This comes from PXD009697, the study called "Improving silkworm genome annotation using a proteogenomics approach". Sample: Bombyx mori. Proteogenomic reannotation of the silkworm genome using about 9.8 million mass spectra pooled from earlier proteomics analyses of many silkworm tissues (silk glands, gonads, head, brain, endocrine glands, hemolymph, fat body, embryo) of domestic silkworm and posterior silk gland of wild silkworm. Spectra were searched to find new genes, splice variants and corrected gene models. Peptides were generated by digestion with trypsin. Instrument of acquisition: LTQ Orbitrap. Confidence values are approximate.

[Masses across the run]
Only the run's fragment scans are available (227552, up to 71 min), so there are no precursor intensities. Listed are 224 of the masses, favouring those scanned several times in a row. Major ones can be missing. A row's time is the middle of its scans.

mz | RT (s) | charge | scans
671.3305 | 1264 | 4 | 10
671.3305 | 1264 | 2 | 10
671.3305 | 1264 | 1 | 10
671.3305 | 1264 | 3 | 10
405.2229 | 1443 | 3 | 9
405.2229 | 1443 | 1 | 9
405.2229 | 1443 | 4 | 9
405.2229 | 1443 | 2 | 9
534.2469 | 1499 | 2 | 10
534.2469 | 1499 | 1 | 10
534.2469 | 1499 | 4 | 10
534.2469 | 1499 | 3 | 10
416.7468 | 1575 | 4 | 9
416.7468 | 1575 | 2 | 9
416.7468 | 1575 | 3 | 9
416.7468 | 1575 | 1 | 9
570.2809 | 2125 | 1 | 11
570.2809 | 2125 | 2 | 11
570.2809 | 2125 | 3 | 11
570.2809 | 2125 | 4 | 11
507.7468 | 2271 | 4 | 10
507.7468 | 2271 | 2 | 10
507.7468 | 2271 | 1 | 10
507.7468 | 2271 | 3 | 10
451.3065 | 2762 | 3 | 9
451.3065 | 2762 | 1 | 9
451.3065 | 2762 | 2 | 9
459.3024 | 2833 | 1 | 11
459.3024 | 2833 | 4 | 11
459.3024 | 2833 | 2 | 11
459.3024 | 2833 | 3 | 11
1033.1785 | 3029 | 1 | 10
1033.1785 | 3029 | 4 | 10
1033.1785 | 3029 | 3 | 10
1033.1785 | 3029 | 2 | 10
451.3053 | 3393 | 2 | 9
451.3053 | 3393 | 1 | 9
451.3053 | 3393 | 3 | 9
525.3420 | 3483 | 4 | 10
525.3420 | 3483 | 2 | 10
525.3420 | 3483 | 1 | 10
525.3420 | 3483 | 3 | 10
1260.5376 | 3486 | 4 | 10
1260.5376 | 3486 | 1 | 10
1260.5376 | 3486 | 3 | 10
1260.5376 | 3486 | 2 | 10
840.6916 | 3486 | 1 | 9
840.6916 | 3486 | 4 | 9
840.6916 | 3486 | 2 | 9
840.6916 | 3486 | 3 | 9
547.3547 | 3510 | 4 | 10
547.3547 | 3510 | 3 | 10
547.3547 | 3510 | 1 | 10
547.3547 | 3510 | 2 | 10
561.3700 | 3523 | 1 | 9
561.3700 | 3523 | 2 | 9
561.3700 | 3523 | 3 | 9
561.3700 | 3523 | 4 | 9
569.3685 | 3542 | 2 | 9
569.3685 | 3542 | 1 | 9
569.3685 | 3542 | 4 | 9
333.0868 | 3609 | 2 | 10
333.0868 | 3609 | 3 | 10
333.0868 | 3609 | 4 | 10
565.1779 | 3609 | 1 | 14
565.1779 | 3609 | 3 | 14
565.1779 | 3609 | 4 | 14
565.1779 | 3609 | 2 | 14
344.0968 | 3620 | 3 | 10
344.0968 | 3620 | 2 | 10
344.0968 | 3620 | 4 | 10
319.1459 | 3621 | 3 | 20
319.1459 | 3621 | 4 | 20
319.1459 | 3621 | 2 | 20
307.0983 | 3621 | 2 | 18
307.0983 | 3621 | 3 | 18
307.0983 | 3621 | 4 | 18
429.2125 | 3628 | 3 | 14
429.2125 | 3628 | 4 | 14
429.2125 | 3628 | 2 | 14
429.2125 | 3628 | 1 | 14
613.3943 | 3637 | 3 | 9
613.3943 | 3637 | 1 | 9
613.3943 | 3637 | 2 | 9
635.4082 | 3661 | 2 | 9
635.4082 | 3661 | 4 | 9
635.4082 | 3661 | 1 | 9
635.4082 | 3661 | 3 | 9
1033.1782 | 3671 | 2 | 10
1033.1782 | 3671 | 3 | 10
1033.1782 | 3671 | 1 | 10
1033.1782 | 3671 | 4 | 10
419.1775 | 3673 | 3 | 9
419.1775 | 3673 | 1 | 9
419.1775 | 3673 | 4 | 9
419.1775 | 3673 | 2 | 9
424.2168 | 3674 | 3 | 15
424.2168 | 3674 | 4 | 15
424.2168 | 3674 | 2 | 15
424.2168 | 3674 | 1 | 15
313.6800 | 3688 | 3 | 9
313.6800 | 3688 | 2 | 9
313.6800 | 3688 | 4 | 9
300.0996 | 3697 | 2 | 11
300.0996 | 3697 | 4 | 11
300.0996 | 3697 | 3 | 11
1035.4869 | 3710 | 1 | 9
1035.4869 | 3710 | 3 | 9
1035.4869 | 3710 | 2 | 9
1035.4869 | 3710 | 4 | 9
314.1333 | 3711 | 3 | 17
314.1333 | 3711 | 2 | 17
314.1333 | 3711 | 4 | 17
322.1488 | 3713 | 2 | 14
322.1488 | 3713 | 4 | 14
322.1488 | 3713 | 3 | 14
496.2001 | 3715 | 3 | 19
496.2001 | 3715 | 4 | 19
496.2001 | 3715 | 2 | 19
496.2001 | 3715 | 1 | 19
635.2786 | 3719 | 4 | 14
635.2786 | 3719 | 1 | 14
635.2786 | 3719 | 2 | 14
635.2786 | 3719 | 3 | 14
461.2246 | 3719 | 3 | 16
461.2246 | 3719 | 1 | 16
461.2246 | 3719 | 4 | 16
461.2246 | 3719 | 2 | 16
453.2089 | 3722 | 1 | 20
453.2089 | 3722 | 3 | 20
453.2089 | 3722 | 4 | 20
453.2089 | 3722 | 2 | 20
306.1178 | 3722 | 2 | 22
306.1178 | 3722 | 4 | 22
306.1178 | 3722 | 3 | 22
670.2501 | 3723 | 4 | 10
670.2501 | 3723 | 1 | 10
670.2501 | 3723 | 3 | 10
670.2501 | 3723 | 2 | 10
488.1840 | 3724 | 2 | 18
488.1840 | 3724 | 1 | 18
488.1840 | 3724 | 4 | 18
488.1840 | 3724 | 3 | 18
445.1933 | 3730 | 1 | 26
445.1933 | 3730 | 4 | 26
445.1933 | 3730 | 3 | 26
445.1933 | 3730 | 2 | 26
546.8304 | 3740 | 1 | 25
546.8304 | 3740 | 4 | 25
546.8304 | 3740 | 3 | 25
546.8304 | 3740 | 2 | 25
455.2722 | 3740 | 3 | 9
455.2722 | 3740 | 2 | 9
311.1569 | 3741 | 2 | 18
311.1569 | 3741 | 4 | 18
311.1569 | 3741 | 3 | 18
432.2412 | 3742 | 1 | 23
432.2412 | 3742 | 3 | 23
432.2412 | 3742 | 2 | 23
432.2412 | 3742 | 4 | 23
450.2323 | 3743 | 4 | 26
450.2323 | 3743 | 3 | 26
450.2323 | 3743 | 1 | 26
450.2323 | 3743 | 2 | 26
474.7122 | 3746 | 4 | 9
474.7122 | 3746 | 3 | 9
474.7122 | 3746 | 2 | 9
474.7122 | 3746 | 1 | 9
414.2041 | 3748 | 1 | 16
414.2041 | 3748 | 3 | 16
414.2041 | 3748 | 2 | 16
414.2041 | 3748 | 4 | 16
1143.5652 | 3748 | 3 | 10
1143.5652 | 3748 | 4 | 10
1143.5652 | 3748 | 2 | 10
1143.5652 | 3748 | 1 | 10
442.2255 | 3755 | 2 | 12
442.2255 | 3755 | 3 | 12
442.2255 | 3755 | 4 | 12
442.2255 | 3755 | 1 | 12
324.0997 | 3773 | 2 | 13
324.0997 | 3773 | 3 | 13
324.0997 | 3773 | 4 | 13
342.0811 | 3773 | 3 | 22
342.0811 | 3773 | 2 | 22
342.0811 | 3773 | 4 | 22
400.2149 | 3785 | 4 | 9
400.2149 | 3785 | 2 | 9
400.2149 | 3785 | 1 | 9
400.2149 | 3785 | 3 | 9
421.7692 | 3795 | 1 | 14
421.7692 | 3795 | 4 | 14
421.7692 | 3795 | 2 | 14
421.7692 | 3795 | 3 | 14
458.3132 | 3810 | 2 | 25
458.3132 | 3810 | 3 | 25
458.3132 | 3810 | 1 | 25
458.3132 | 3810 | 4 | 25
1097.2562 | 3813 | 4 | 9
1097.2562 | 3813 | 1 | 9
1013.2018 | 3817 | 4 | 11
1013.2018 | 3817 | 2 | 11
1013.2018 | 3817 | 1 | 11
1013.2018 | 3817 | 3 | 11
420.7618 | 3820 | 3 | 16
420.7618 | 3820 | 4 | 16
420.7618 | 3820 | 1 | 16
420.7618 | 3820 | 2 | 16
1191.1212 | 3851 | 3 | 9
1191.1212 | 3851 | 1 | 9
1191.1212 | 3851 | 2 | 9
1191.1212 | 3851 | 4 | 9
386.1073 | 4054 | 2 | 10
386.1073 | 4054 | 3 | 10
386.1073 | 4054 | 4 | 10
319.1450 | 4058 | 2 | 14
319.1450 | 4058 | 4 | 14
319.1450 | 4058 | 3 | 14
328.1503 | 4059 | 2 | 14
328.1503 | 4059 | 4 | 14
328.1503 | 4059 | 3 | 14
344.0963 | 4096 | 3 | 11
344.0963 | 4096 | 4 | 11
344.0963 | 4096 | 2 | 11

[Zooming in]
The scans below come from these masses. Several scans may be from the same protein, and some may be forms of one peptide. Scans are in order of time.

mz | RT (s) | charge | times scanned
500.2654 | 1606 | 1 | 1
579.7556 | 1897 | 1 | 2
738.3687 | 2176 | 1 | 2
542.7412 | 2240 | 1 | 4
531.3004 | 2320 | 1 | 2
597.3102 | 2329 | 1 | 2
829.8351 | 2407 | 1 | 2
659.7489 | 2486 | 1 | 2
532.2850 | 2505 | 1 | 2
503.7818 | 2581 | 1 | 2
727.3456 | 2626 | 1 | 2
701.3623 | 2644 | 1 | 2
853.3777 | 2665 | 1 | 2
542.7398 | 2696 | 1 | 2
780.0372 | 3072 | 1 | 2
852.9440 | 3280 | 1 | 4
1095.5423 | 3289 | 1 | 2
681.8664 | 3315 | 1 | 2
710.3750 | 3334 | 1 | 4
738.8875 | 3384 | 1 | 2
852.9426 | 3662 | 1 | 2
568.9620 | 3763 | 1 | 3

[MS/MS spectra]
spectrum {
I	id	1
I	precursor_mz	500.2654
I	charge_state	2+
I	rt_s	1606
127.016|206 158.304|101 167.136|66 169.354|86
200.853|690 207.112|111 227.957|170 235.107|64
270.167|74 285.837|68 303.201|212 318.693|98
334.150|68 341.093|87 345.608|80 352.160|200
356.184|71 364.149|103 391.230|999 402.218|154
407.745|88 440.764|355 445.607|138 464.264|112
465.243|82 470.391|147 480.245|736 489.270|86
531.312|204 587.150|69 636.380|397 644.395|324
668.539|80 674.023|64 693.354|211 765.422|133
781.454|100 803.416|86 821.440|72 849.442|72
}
Assignment: YAEPPLGPR (90%)
Protein: Carboxylesterase (732947, Q1HQ05)
Ions assigned:
ion	m/z
y6+	636.380
y7+	765.422
a2+	207.112
b3+	364.149
y6++	318.693
y5++	270.167
b2+	235.107

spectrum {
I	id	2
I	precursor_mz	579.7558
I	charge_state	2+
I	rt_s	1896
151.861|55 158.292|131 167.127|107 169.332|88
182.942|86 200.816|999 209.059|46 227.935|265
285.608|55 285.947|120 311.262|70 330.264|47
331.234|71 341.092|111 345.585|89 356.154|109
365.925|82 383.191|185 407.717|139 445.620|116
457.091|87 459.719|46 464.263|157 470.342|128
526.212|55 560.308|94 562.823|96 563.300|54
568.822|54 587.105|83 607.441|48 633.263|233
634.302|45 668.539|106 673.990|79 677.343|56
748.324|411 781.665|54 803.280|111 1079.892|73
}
Assignment: [-17.0265]-QEGIDYDHAK (90%)
Protein: CHK kinase-like domain-containing protein (101744771, A0A8R2DNN7)
Ions assigned:
ion	m/z
y6+	748.324
b5+	526.212
y8++	459.719

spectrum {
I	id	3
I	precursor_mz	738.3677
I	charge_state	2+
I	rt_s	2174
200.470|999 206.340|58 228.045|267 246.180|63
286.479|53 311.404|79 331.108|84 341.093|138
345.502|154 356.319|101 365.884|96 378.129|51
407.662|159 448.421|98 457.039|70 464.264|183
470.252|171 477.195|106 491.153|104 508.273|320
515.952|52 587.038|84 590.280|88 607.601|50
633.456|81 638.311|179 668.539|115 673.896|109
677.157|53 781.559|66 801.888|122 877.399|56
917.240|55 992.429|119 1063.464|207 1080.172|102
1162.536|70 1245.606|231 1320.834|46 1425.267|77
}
Assignment: SILVADYDHSVEK (90%)
Protein: 30K protein 3 (H9B436)
Ions assigned:
ion	m/z
y9+	1063.464
y11++	638.311
y8+	992.429
y10+	1162.536
y7+	877.399

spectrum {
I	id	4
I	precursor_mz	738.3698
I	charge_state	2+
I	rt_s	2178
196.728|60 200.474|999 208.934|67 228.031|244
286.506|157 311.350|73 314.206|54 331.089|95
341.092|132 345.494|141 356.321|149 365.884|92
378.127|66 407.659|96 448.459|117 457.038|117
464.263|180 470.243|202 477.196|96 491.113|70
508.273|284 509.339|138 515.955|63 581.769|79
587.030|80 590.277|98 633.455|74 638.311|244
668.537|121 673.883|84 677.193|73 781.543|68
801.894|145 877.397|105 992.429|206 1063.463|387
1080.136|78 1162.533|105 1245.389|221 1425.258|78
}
The same precursor as scan 3 and at about the same time. The peaks in common include scan 3's y7+, y8+, y9+, y10+ and y11++.
Assignment: SILVADYDHSVEK (90%)
Protein: 30K protein 3 (H9B436)
Ions assigned:
ion	m/z
y9+	1063.463
y11++	638.311
y8+	992.429
y10+	1162.533
y7+	877.397
y10++	581.769
b3+	314.206

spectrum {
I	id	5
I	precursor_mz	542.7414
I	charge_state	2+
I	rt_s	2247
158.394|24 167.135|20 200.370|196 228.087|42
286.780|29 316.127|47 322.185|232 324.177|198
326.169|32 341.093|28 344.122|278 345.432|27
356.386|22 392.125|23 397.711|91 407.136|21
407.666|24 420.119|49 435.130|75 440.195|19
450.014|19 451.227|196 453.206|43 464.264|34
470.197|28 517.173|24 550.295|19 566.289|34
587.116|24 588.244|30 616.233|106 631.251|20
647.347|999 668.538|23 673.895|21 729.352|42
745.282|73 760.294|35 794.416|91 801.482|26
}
Assignment: EC[+58.0055]FPVEFR (90%)
Protein: 30K protein 3 (H9B436)
Ions assigned:
ion	m/z
y5+	647.347
y2+	322.185
y5++	324.177
y3+	451.227
b5-H2O+	616.233
y6++	397.711
y6+	794.416
b6-H2O+	745.282
b3-H2O+	420.119
int. PVE	326.169
b4-H2O+	517.173
y4+	550.295

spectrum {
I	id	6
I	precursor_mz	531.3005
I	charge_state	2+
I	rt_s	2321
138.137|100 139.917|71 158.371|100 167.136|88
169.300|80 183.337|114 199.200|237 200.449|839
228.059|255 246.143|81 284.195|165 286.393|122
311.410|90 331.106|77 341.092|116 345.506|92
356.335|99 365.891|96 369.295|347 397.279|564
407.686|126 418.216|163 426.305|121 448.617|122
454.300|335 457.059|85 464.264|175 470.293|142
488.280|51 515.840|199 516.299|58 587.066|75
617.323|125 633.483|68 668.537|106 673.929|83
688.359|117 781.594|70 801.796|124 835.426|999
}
Assignment: LIFAENNIK (95%)
Protein: 30K protein 3 (H9B436)
Ions assigned:
ion	m/z
y7+	835.426
y7++	418.216
y5+	617.323
b6+	688.359
y4+	488.280

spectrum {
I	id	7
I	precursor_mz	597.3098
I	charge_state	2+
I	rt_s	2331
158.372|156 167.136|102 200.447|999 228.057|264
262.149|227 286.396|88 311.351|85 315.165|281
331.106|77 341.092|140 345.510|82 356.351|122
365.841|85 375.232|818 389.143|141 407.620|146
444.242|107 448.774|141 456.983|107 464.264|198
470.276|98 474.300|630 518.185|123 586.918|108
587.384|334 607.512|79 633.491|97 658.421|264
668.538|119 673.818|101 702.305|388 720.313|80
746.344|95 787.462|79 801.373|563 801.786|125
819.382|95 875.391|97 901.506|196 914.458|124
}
Assignment: EYNEALVLSR (99%)
Protein: 30K protein 3 (H9B436)
Ions assigned:
ion	m/z
y3+	375.232
y4+	474.300
b7-H2O+	801.373
b6-H2O+	702.305
y5+	587.384
y6+	658.421
y2+	262.149
y8+	901.506
b3-H2O+	389.143
b8-H2O+	914.458
b4-H2O+	518.185
b7+	819.382
b6+	720.313
y7+	787.462

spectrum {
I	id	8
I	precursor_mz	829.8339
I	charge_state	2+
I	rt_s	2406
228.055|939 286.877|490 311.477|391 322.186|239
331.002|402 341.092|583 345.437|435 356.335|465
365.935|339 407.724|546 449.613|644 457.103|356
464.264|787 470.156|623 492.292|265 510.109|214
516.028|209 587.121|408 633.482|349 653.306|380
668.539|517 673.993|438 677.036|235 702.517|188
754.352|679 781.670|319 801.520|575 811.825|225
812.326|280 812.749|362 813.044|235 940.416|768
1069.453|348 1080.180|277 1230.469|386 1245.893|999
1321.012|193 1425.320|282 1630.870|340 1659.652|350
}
Assignment: Q[+0.9840]GLQ[+0.9840]C[+58.0055]EGETC[+58.0055]GLFR (70%) / QGLQ[+0.9840]C[+58.0055]EGETC[+58.0055]GLFR selected as M+1 (10%) / Q[+0.9840]GLQC[+58.0055]EGETC[+58.0055]GLFR selected as M+1 (5%)
The 1 Da shift has two readings: isotope or deamidation.
Protein: lysozyme (101738343, A0A8R1WJN3)
Ions assigned, taking the likeliest candidate:
ion	m/z
y8+	940.416
y6+	754.352
y10+	1230.469
y5+	653.306
y9+	1069.453
y4+	492.292
y2+	322.186

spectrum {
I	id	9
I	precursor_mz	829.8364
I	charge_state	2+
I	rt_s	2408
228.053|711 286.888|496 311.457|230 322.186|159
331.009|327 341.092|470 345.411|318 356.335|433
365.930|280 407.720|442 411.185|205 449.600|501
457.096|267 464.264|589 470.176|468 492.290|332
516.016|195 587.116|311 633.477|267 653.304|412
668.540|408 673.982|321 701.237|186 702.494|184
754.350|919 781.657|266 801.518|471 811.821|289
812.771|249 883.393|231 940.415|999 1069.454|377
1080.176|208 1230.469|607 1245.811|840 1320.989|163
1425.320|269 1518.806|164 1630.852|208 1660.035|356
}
Assignment: Q[+0.9840]GLQ[+0.9840]C[+58.0055]EGETC[+58.0055]GLFR (80%) / QGLQ[+0.9840]C[+58.0055]EGETC[+58.0055]GLFR selected as M+1 (10%)
The 1 Da shift has two readings: isotope or deamidation.
Protein: lysozyme (101738343, A0A8R1WJN3)
Ions assigned, taking the likeliest candidate:
ion	m/z
y8+	940.415
y6+	754.350
y10+	1230.469
y5+	653.304
y9+	1069.454
y4+	492.290
y7+	883.393
b4-H2O+	411.185
b6-H2O+	701.237
y2+	322.186

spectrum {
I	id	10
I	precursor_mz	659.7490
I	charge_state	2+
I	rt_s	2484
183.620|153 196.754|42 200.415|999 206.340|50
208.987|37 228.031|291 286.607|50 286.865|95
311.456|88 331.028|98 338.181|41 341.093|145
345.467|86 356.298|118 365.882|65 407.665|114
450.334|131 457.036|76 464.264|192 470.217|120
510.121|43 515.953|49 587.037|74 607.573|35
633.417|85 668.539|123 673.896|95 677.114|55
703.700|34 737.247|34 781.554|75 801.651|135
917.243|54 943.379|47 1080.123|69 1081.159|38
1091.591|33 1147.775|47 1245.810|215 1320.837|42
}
Assignment: N[+0.9840]MQ[+0.9840]DM[+15.9949]VEDYR (50%)
Protein: Keratin, type II cytoskeletal 1 (KRT1, P04264, Homo sapiens) (or a close relative), a common contaminant, if the peptide is right
Ions assigned:
ion	m/z
y7+	943.379
y2+	338.181
b6+	737.247

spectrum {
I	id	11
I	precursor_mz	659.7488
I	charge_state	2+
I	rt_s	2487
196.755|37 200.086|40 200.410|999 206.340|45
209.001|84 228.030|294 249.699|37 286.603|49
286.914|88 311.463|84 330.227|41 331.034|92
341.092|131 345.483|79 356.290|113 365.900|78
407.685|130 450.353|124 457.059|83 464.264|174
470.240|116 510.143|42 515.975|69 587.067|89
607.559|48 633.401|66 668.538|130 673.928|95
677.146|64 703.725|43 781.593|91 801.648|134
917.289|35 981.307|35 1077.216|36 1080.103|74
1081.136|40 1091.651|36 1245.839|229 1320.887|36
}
Assignment: unassigned

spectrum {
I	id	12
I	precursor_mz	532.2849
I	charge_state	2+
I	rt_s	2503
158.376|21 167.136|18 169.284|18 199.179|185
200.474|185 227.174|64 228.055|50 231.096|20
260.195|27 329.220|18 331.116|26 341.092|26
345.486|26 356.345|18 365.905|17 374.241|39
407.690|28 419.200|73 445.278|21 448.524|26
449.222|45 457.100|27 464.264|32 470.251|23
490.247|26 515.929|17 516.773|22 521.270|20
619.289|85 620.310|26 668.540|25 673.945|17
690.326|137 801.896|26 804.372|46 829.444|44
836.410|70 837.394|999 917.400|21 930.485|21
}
Compared with scan 6, this peptide measures about 1.97 Da heavier. Moved by the same mass, divided by the ion's charge: scan 6's y4+ to 490.247, y5+ to 619.289, y7+ to 837.394, y7++ to 419.200.
Assignment: LIFAEN[+0.9840]N[+0.9840]IK (99%)
Protein: 30K protein 3 (H9B436)
Ions assigned:
ion	m/z
y7+	837.394
a2+	199.179
y6+	690.326
y5+	619.289
y7++	419.200
b2+	227.174
b7+	804.372
b3+	374.241
y2+	260.195
y4+	490.247
b4+	445.278

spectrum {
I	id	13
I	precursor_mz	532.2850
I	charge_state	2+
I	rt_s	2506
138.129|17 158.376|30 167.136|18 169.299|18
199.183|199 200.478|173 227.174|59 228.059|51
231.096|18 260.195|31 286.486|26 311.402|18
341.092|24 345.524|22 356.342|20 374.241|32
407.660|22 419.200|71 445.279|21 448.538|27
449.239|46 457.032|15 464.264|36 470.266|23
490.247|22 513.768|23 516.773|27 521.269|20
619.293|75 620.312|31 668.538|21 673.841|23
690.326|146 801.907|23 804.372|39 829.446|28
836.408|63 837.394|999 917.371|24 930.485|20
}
The same precursor as scan 12 and at about the same time. The peaks in common include that scan's b4+, b7+, y2+, y4+, y5+, y6+, y7+ and y7++.
Assignment: LIFAEN[+0.9840]N[+0.9840]IK (98%)
Protein: 30K protein 3 (H9B436)
Ions assigned:
ion	m/z
y7+	837.394
y6+	690.326
y5+	619.293
y7++	419.200
b2+	227.174
b7+	804.372
b3+	374.241
y2+	260.195
y4+	490.247
b4+	445.279

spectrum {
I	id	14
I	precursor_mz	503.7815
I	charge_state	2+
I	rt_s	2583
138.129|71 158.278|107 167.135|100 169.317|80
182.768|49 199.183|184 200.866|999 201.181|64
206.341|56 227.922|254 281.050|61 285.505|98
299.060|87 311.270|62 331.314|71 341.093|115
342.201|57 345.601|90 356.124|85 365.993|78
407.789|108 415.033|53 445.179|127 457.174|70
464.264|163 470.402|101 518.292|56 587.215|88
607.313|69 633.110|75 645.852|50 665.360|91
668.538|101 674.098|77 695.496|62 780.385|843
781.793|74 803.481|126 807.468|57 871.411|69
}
Assignment: IIDFQ[+0.9840]LTR (50%)
Protein: CHK kinase-like domain-containing protein (101744771, A0A8R2DNN7), if the peptide is right
Ions assigned:
ion	m/z
y6+	780.385
a2+	199.183
y5+	665.360
b3+	342.201
y4+	518.292

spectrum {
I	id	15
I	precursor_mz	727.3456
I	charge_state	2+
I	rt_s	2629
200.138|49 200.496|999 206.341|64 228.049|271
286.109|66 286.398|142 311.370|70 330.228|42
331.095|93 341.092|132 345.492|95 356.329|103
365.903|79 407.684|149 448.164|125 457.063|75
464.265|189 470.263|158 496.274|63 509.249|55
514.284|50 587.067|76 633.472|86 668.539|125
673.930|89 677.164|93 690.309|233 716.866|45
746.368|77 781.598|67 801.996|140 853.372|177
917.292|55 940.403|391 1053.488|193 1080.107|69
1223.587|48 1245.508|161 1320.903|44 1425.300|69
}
Assignment: TEGLLSYPEVC[+58.0055]GK (90%)
Protein: Chitinase-like protein EN03 (EN03, Q9GV28)
Ions assigned:
ion	m/z
y8+	940.403
y6+	690.309
y9+	1053.488
y7+	853.372
b7-H2O+	746.368
b5-H2O+	496.274
b5+	514.284
y11+	1223.587

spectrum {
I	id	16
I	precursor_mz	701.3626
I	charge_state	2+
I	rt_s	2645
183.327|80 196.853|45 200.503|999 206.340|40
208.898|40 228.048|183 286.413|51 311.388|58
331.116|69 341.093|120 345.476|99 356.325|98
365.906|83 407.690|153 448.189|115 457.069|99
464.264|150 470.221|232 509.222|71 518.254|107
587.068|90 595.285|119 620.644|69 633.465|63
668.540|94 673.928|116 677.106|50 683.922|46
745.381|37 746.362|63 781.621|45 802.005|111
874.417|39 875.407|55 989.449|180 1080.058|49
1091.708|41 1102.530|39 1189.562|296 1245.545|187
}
Assignment: LVSLNEN[+0.9840]LDIDR (90%)
Protein: Chitinase-like protein EN03 (EN03, Q9GV28)
Ions assigned:
ion	m/z
y10+	1189.562
y8+	989.449
y10++	595.285
y4+	518.254
y6+	746.362
y7+	875.407
y9+	1102.530

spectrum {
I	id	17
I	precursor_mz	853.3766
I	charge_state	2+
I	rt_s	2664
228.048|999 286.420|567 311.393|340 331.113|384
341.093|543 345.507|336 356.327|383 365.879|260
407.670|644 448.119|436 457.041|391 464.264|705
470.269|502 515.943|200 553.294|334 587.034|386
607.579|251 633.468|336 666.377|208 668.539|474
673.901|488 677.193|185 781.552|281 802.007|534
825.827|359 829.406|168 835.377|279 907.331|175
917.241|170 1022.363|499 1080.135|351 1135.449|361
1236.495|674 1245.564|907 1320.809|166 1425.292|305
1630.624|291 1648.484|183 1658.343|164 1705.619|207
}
Assignment: DGLALTLDDENSN[+0.9840]DGR (45%) / DGLALTLDDEN[+0.9840]SNDGR (35%)
Positional isomers that this scan does not fully resolve.
Protein: 30K protein 3 (H9B436), if the peptide is right
Ions assigned, taking the likeliest candidate:
ion	m/z
y11+	1236.495
y9+	1022.363
y10+	1135.449
b6-H2O+	553.294
b7-H2O+	666.377
y8+	907.331

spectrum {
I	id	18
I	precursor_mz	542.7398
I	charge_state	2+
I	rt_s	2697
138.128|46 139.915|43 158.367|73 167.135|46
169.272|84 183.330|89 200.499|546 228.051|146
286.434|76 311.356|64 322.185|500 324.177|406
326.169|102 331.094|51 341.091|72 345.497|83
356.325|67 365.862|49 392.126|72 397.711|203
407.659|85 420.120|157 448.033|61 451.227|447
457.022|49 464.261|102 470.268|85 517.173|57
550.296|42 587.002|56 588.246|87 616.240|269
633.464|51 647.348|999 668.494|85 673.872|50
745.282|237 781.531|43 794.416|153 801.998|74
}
The same precursor as scan 5, but 8 min later. The peaks in common include that scan's y2+, y3+, y4+, y5+, y5++, y6+ and y6++.
Assignment: EC[+58.0055]FPVEFR (90%)
Protein: 30K protein 3 (H9B436)
Ions assigned:
ion	m/z
y5+	647.348
y2+	322.185
y3+	451.227
y5++	324.177
b5-H2O+	616.240
b6-H2O+	745.282
y6++	397.711
b3-H2O+	420.120
y6+	794.416
int. PVE	326.169
b4-H2O+	517.173
y4+	550.296

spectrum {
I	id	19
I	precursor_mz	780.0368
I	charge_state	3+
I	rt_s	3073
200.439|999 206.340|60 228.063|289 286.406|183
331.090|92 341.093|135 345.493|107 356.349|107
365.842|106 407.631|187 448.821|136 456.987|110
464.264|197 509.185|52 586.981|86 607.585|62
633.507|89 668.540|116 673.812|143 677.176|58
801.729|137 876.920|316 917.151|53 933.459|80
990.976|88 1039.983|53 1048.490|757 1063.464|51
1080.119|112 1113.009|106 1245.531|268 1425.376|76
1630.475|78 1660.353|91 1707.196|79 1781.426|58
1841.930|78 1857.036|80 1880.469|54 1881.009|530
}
Assignment: LEDDLYNSILVADYDHSVEK (90%)
Protein: 30K protein 3 (H9B436)
Ions assigned:
ion	m/z
y18++	1048.490
y15++	876.920
y19++	1113.009
y17++	990.976
y16++	933.459
y18-NH3++	1039.983
y9+	1063.464

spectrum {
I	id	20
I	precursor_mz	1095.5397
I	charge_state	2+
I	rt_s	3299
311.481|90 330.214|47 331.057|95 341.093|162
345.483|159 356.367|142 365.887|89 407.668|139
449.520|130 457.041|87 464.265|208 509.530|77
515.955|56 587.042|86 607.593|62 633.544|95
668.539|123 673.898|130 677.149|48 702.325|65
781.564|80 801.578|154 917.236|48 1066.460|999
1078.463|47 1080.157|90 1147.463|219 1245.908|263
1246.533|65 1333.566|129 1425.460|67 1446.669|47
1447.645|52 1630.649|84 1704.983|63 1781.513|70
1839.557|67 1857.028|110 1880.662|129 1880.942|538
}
Assignment: YPGLTVLLSVGGDADTEEPEK (60%)
Protein: Chitinase-like protein EN03 (EN03, Q9GV28), if the peptide is right
Ions assigned:
ion	m/z
y11+	1147.463
y13+	1333.566
y12+	1246.533
y14+	1446.669

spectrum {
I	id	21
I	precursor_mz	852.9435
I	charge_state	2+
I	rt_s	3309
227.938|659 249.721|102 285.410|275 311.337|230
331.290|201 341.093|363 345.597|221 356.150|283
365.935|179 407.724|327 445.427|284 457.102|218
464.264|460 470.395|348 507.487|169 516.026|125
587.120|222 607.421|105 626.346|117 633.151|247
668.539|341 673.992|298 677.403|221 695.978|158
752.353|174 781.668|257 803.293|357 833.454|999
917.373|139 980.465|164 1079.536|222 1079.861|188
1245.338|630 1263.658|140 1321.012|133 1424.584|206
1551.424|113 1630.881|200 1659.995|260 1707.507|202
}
Assignment: N[+0.9840]LGGVAIVDLSLDDFR (65%)
Protein: Chitinase-like protein EN03 (EN03, Q9GV28), if the peptide is right
Ions assigned:
ion	m/z
y9+	1079.536
y6+	752.353
y8+	980.465
y11+	1263.658
b7+	626.346

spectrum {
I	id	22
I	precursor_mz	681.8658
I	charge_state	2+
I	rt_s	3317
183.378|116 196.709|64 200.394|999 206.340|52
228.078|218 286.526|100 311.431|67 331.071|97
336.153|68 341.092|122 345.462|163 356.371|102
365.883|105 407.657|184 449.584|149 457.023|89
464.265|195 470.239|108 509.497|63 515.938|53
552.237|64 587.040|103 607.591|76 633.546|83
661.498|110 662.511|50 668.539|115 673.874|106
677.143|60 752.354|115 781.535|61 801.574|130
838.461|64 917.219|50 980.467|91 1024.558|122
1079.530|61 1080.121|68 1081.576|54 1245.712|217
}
Assignment: VAIVDLSLDDFR (80%)
Protein: Chitinase-like protein EN03 (EN03, Q9GV28), if the peptide is right
Ions assigned:
ion	m/z
y6+	752.354
y8+	980.467
y4+	552.237
y9+	1079.530

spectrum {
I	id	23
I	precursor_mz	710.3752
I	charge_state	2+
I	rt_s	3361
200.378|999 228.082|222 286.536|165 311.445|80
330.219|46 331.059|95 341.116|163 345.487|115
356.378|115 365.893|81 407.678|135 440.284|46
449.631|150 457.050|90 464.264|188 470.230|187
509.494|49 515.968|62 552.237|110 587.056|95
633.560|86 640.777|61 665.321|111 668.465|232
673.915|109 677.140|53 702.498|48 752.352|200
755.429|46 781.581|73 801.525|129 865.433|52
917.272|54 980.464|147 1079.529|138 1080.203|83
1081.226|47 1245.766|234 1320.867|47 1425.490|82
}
Assignment: GVAIVDLSLDDFR (99%)
Protein: Chitinase-like protein EN03 (EN03, Q9GV28)
Ions assigned:
ion	m/z
y6+	752.352
y8+	980.464
y9+	1079.529
y5+	665.321
y4+	552.237
y7+	865.433
b8+	755.429
b5+	440.284

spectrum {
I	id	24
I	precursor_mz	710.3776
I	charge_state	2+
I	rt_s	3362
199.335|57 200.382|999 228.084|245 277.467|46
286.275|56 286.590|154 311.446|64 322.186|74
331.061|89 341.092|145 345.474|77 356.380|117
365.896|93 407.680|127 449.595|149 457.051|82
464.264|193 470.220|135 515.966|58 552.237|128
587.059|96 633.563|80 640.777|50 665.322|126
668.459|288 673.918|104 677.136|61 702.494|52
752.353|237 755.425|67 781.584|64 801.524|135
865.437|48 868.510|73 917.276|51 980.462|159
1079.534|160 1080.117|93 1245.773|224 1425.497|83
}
Same precursor as scan 23 and at about the same time. The peaks in common include that scan's b8+, y4+, y5+, y6+, y7+, y8+ and y9+.
Assignment: GVAIVDLSLDDFR (99%)
Protein: Chitinase-like protein EN03 (EN03, Q9GV28)
Ions assigned:
ion	m/z
y6+	752.353
y9+	1079.534
y8+	980.462
y4+	552.237
y5+	665.322
y2+	322.186
b9+	868.510
b8+	755.425
y7+	865.437

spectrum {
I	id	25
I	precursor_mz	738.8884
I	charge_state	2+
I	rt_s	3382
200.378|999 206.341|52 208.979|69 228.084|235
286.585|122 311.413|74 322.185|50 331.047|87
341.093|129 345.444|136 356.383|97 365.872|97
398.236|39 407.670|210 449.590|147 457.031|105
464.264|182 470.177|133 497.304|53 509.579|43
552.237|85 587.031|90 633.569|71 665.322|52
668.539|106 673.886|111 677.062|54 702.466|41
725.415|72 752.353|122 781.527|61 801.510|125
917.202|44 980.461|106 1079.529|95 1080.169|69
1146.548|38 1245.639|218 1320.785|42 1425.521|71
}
Compared with scan 24, this peptide measures about 57.02 Da heavier. Recurring here: that scan's y2+, y4+, y5+, y6+, y8+ and y9+.
Assignment: GGVAIVDLSLDDFR (90%)
Protein: Chitinase-like protein EN03 (EN03, Q9GV28)
Ions assigned:
ion	m/z
y11-H2O+	1245.639
y6+	752.353
y8+	980.461
y9+	1079.529
y4+	552.237
b8+	725.415
b6+	497.304
y5+	665.322
y2+	322.185
b5+	398.236

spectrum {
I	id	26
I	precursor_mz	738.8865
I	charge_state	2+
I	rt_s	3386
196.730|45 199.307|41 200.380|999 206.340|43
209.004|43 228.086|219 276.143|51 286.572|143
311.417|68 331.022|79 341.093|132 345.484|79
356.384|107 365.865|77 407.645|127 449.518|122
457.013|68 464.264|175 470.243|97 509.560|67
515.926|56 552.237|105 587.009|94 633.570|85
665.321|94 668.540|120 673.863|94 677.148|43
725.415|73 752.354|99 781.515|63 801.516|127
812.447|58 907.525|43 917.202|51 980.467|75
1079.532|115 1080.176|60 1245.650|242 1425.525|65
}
Same precursor as scan 25 and at about the same time. Recurring here: that scan's b8+, y4+, y5+, y6+, y8+ and y9+.
Assignment: GGVAIVDLSLDDFR (80%)
Protein: Chitinase-like protein EN03 (EN03, Q9GV28), if the peptide is right
Ions assigned:
ion	m/z
y11-H2O+	1245.650
y9+	1079.532
y4+	552.237
y6+	752.354
y5+	665.321
y8+	980.467
b8+	725.415
b9+	812.447
b10-H2O+	907.525

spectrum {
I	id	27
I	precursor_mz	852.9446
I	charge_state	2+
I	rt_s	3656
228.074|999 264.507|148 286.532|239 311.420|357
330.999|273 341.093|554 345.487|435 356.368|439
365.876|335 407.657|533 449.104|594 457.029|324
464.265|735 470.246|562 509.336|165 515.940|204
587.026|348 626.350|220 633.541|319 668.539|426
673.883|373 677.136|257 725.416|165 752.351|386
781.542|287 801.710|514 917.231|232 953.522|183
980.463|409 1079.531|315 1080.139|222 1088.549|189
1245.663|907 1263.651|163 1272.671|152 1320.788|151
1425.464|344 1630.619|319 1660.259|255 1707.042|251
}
Against scan 25, the neutral mass is about 228.11 Da heavier. Recurring here: that scan's y6+, y8+ and y9+. Moved by the same mass: that scan's b5+ to 626.350 (b7+ here), b6+ to 725.416 (b8+ here), b8+ to 953.522 (b10+ here).
Assignment: N[+0.9840]LGGVAIVDLSLDDFR (60%)
Protein: Chitinase-like protein EN03 (EN03, Q9GV28), if the peptide is right
Ions assigned:
ion	m/z
y8+	980.463
y6+	752.351
y9+	1079.531
b7+	626.350
b10+	953.522
b8+	725.416
y11+	1263.651

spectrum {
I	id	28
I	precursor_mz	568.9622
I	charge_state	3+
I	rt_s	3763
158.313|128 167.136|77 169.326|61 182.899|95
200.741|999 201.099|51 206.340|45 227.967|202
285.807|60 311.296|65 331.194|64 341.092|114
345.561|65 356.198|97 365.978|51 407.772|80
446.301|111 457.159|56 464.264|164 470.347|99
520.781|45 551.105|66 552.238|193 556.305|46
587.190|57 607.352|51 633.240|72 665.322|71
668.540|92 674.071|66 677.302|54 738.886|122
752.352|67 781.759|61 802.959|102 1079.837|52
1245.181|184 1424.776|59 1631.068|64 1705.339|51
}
Compared with scan 25, this peptide measures about 228.10 Da heavier. Shared peaks include that scan's y4+, y5+ and y6+.
Assignment: N[+0.9840]LGGVAIVDLSLDDFR (70%)
Protein: Chitinase-like protein EN03 (EN03, Q9GV28), if the peptide is right
Ions assigned:
ion	m/z
y4+	552.238
y14++	738.886
y5+	665.322
y6+	752.352

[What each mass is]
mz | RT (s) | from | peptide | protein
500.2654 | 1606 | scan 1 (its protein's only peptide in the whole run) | YAEPPLGPR | Carboxylesterase (Q1HQ05) (rests on one peptide)
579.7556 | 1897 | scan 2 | [-17.0265]-QEGIDYDHAK | CHK kinase-like domain-containing protein (A0A8R2DNN7)
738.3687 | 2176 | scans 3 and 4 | SILVADYDHSVEK | 30K protein 3 (H9B436)
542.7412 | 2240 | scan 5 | EC[+58.0055]FPVEFR | 30K protein 3 (H9B436)
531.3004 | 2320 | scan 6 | LIFAENNIK | 30K protein 3 (H9B436)
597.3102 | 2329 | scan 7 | EYNEALVLSR | 30K protein 3 (H9B436)
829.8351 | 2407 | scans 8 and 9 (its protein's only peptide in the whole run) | Q[+0.9840]GLQ[+0.9840]C[+58.0055]EGETC[+58.0055]GLFR (uncertain) | lysozyme (A0A8R1WJN3) (rests on one peptide)
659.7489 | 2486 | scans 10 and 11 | N[+0.9840]MQ[+0.9840]DM[+15.9949]VEDYR (uncertain) | KRT1 of Homo sapiens (or a close relative), a contaminant, if the peptide is right
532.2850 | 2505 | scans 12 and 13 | LIFAEN[+0.9840]N[+0.9840]IK | 30K protein 3 (H9B436)
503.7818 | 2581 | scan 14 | IIDFQ[+0.9840]LTR (uncertain) | CHK kinase-like domain-containing protein (A0A8R2DNN7), if the peptide is right
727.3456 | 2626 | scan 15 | TEGLLSYPEVC[+58.0055]GK | EN03
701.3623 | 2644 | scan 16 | LVSLNEN[+0.9840]LDIDR | EN03
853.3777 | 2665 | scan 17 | DGLALTLDDENSN[+0.9840]DGR (only a guess) | 30K protein 3 (H9B436), if the peptide is right
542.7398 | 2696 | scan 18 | EC[+58.0055]FPVEFR | 30K protein 3 (H9B436)
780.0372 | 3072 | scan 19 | LEDDLYNSILVADYDHSVEK | 30K protein 3 (H9B436)
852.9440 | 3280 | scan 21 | N[+0.9840]LGGVAIVDLSLDDFR (uncertain) | EN03, if the peptide is right
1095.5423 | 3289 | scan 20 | YPGLTVLLSVGGDADTEEPEK (uncertain) | EN03, if the peptide is right
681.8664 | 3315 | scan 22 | VAIVDLSLDDFR (uncertain) | EN03, if the peptide is right
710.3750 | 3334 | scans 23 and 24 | GVAIVDLSLDDFR | EN03
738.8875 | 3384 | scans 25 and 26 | GGVAIVDLSLDDFR | EN03
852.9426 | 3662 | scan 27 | N[+0.9840]LGGVAIVDLSLDDFR (uncertain) | EN03, if the peptide is right
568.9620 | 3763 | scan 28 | N[+0.9840]LGGVAIVDLSLDDFR (uncertain) | EN03, if the peptide is right

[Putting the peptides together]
- Scans 3, 4, 5, 6, 7, 12, 13, 18 and 19: 5 peptides of 30K protein 3 (H9B436). These scans cover residues 27-46, 92-108 and 215-224 of its 255 residues. Scan 17 may belong here too.
- Scans 15, 16, 23, 24 and 25: 4 peptides of Chitinase-like protein EN03 (EN03, Q9GV28). These scans cover residues 71-82, 327-339 and 402-415 of its 433 residues. Scans 20, 21, 22, 26, 27 and 28 may belong here too.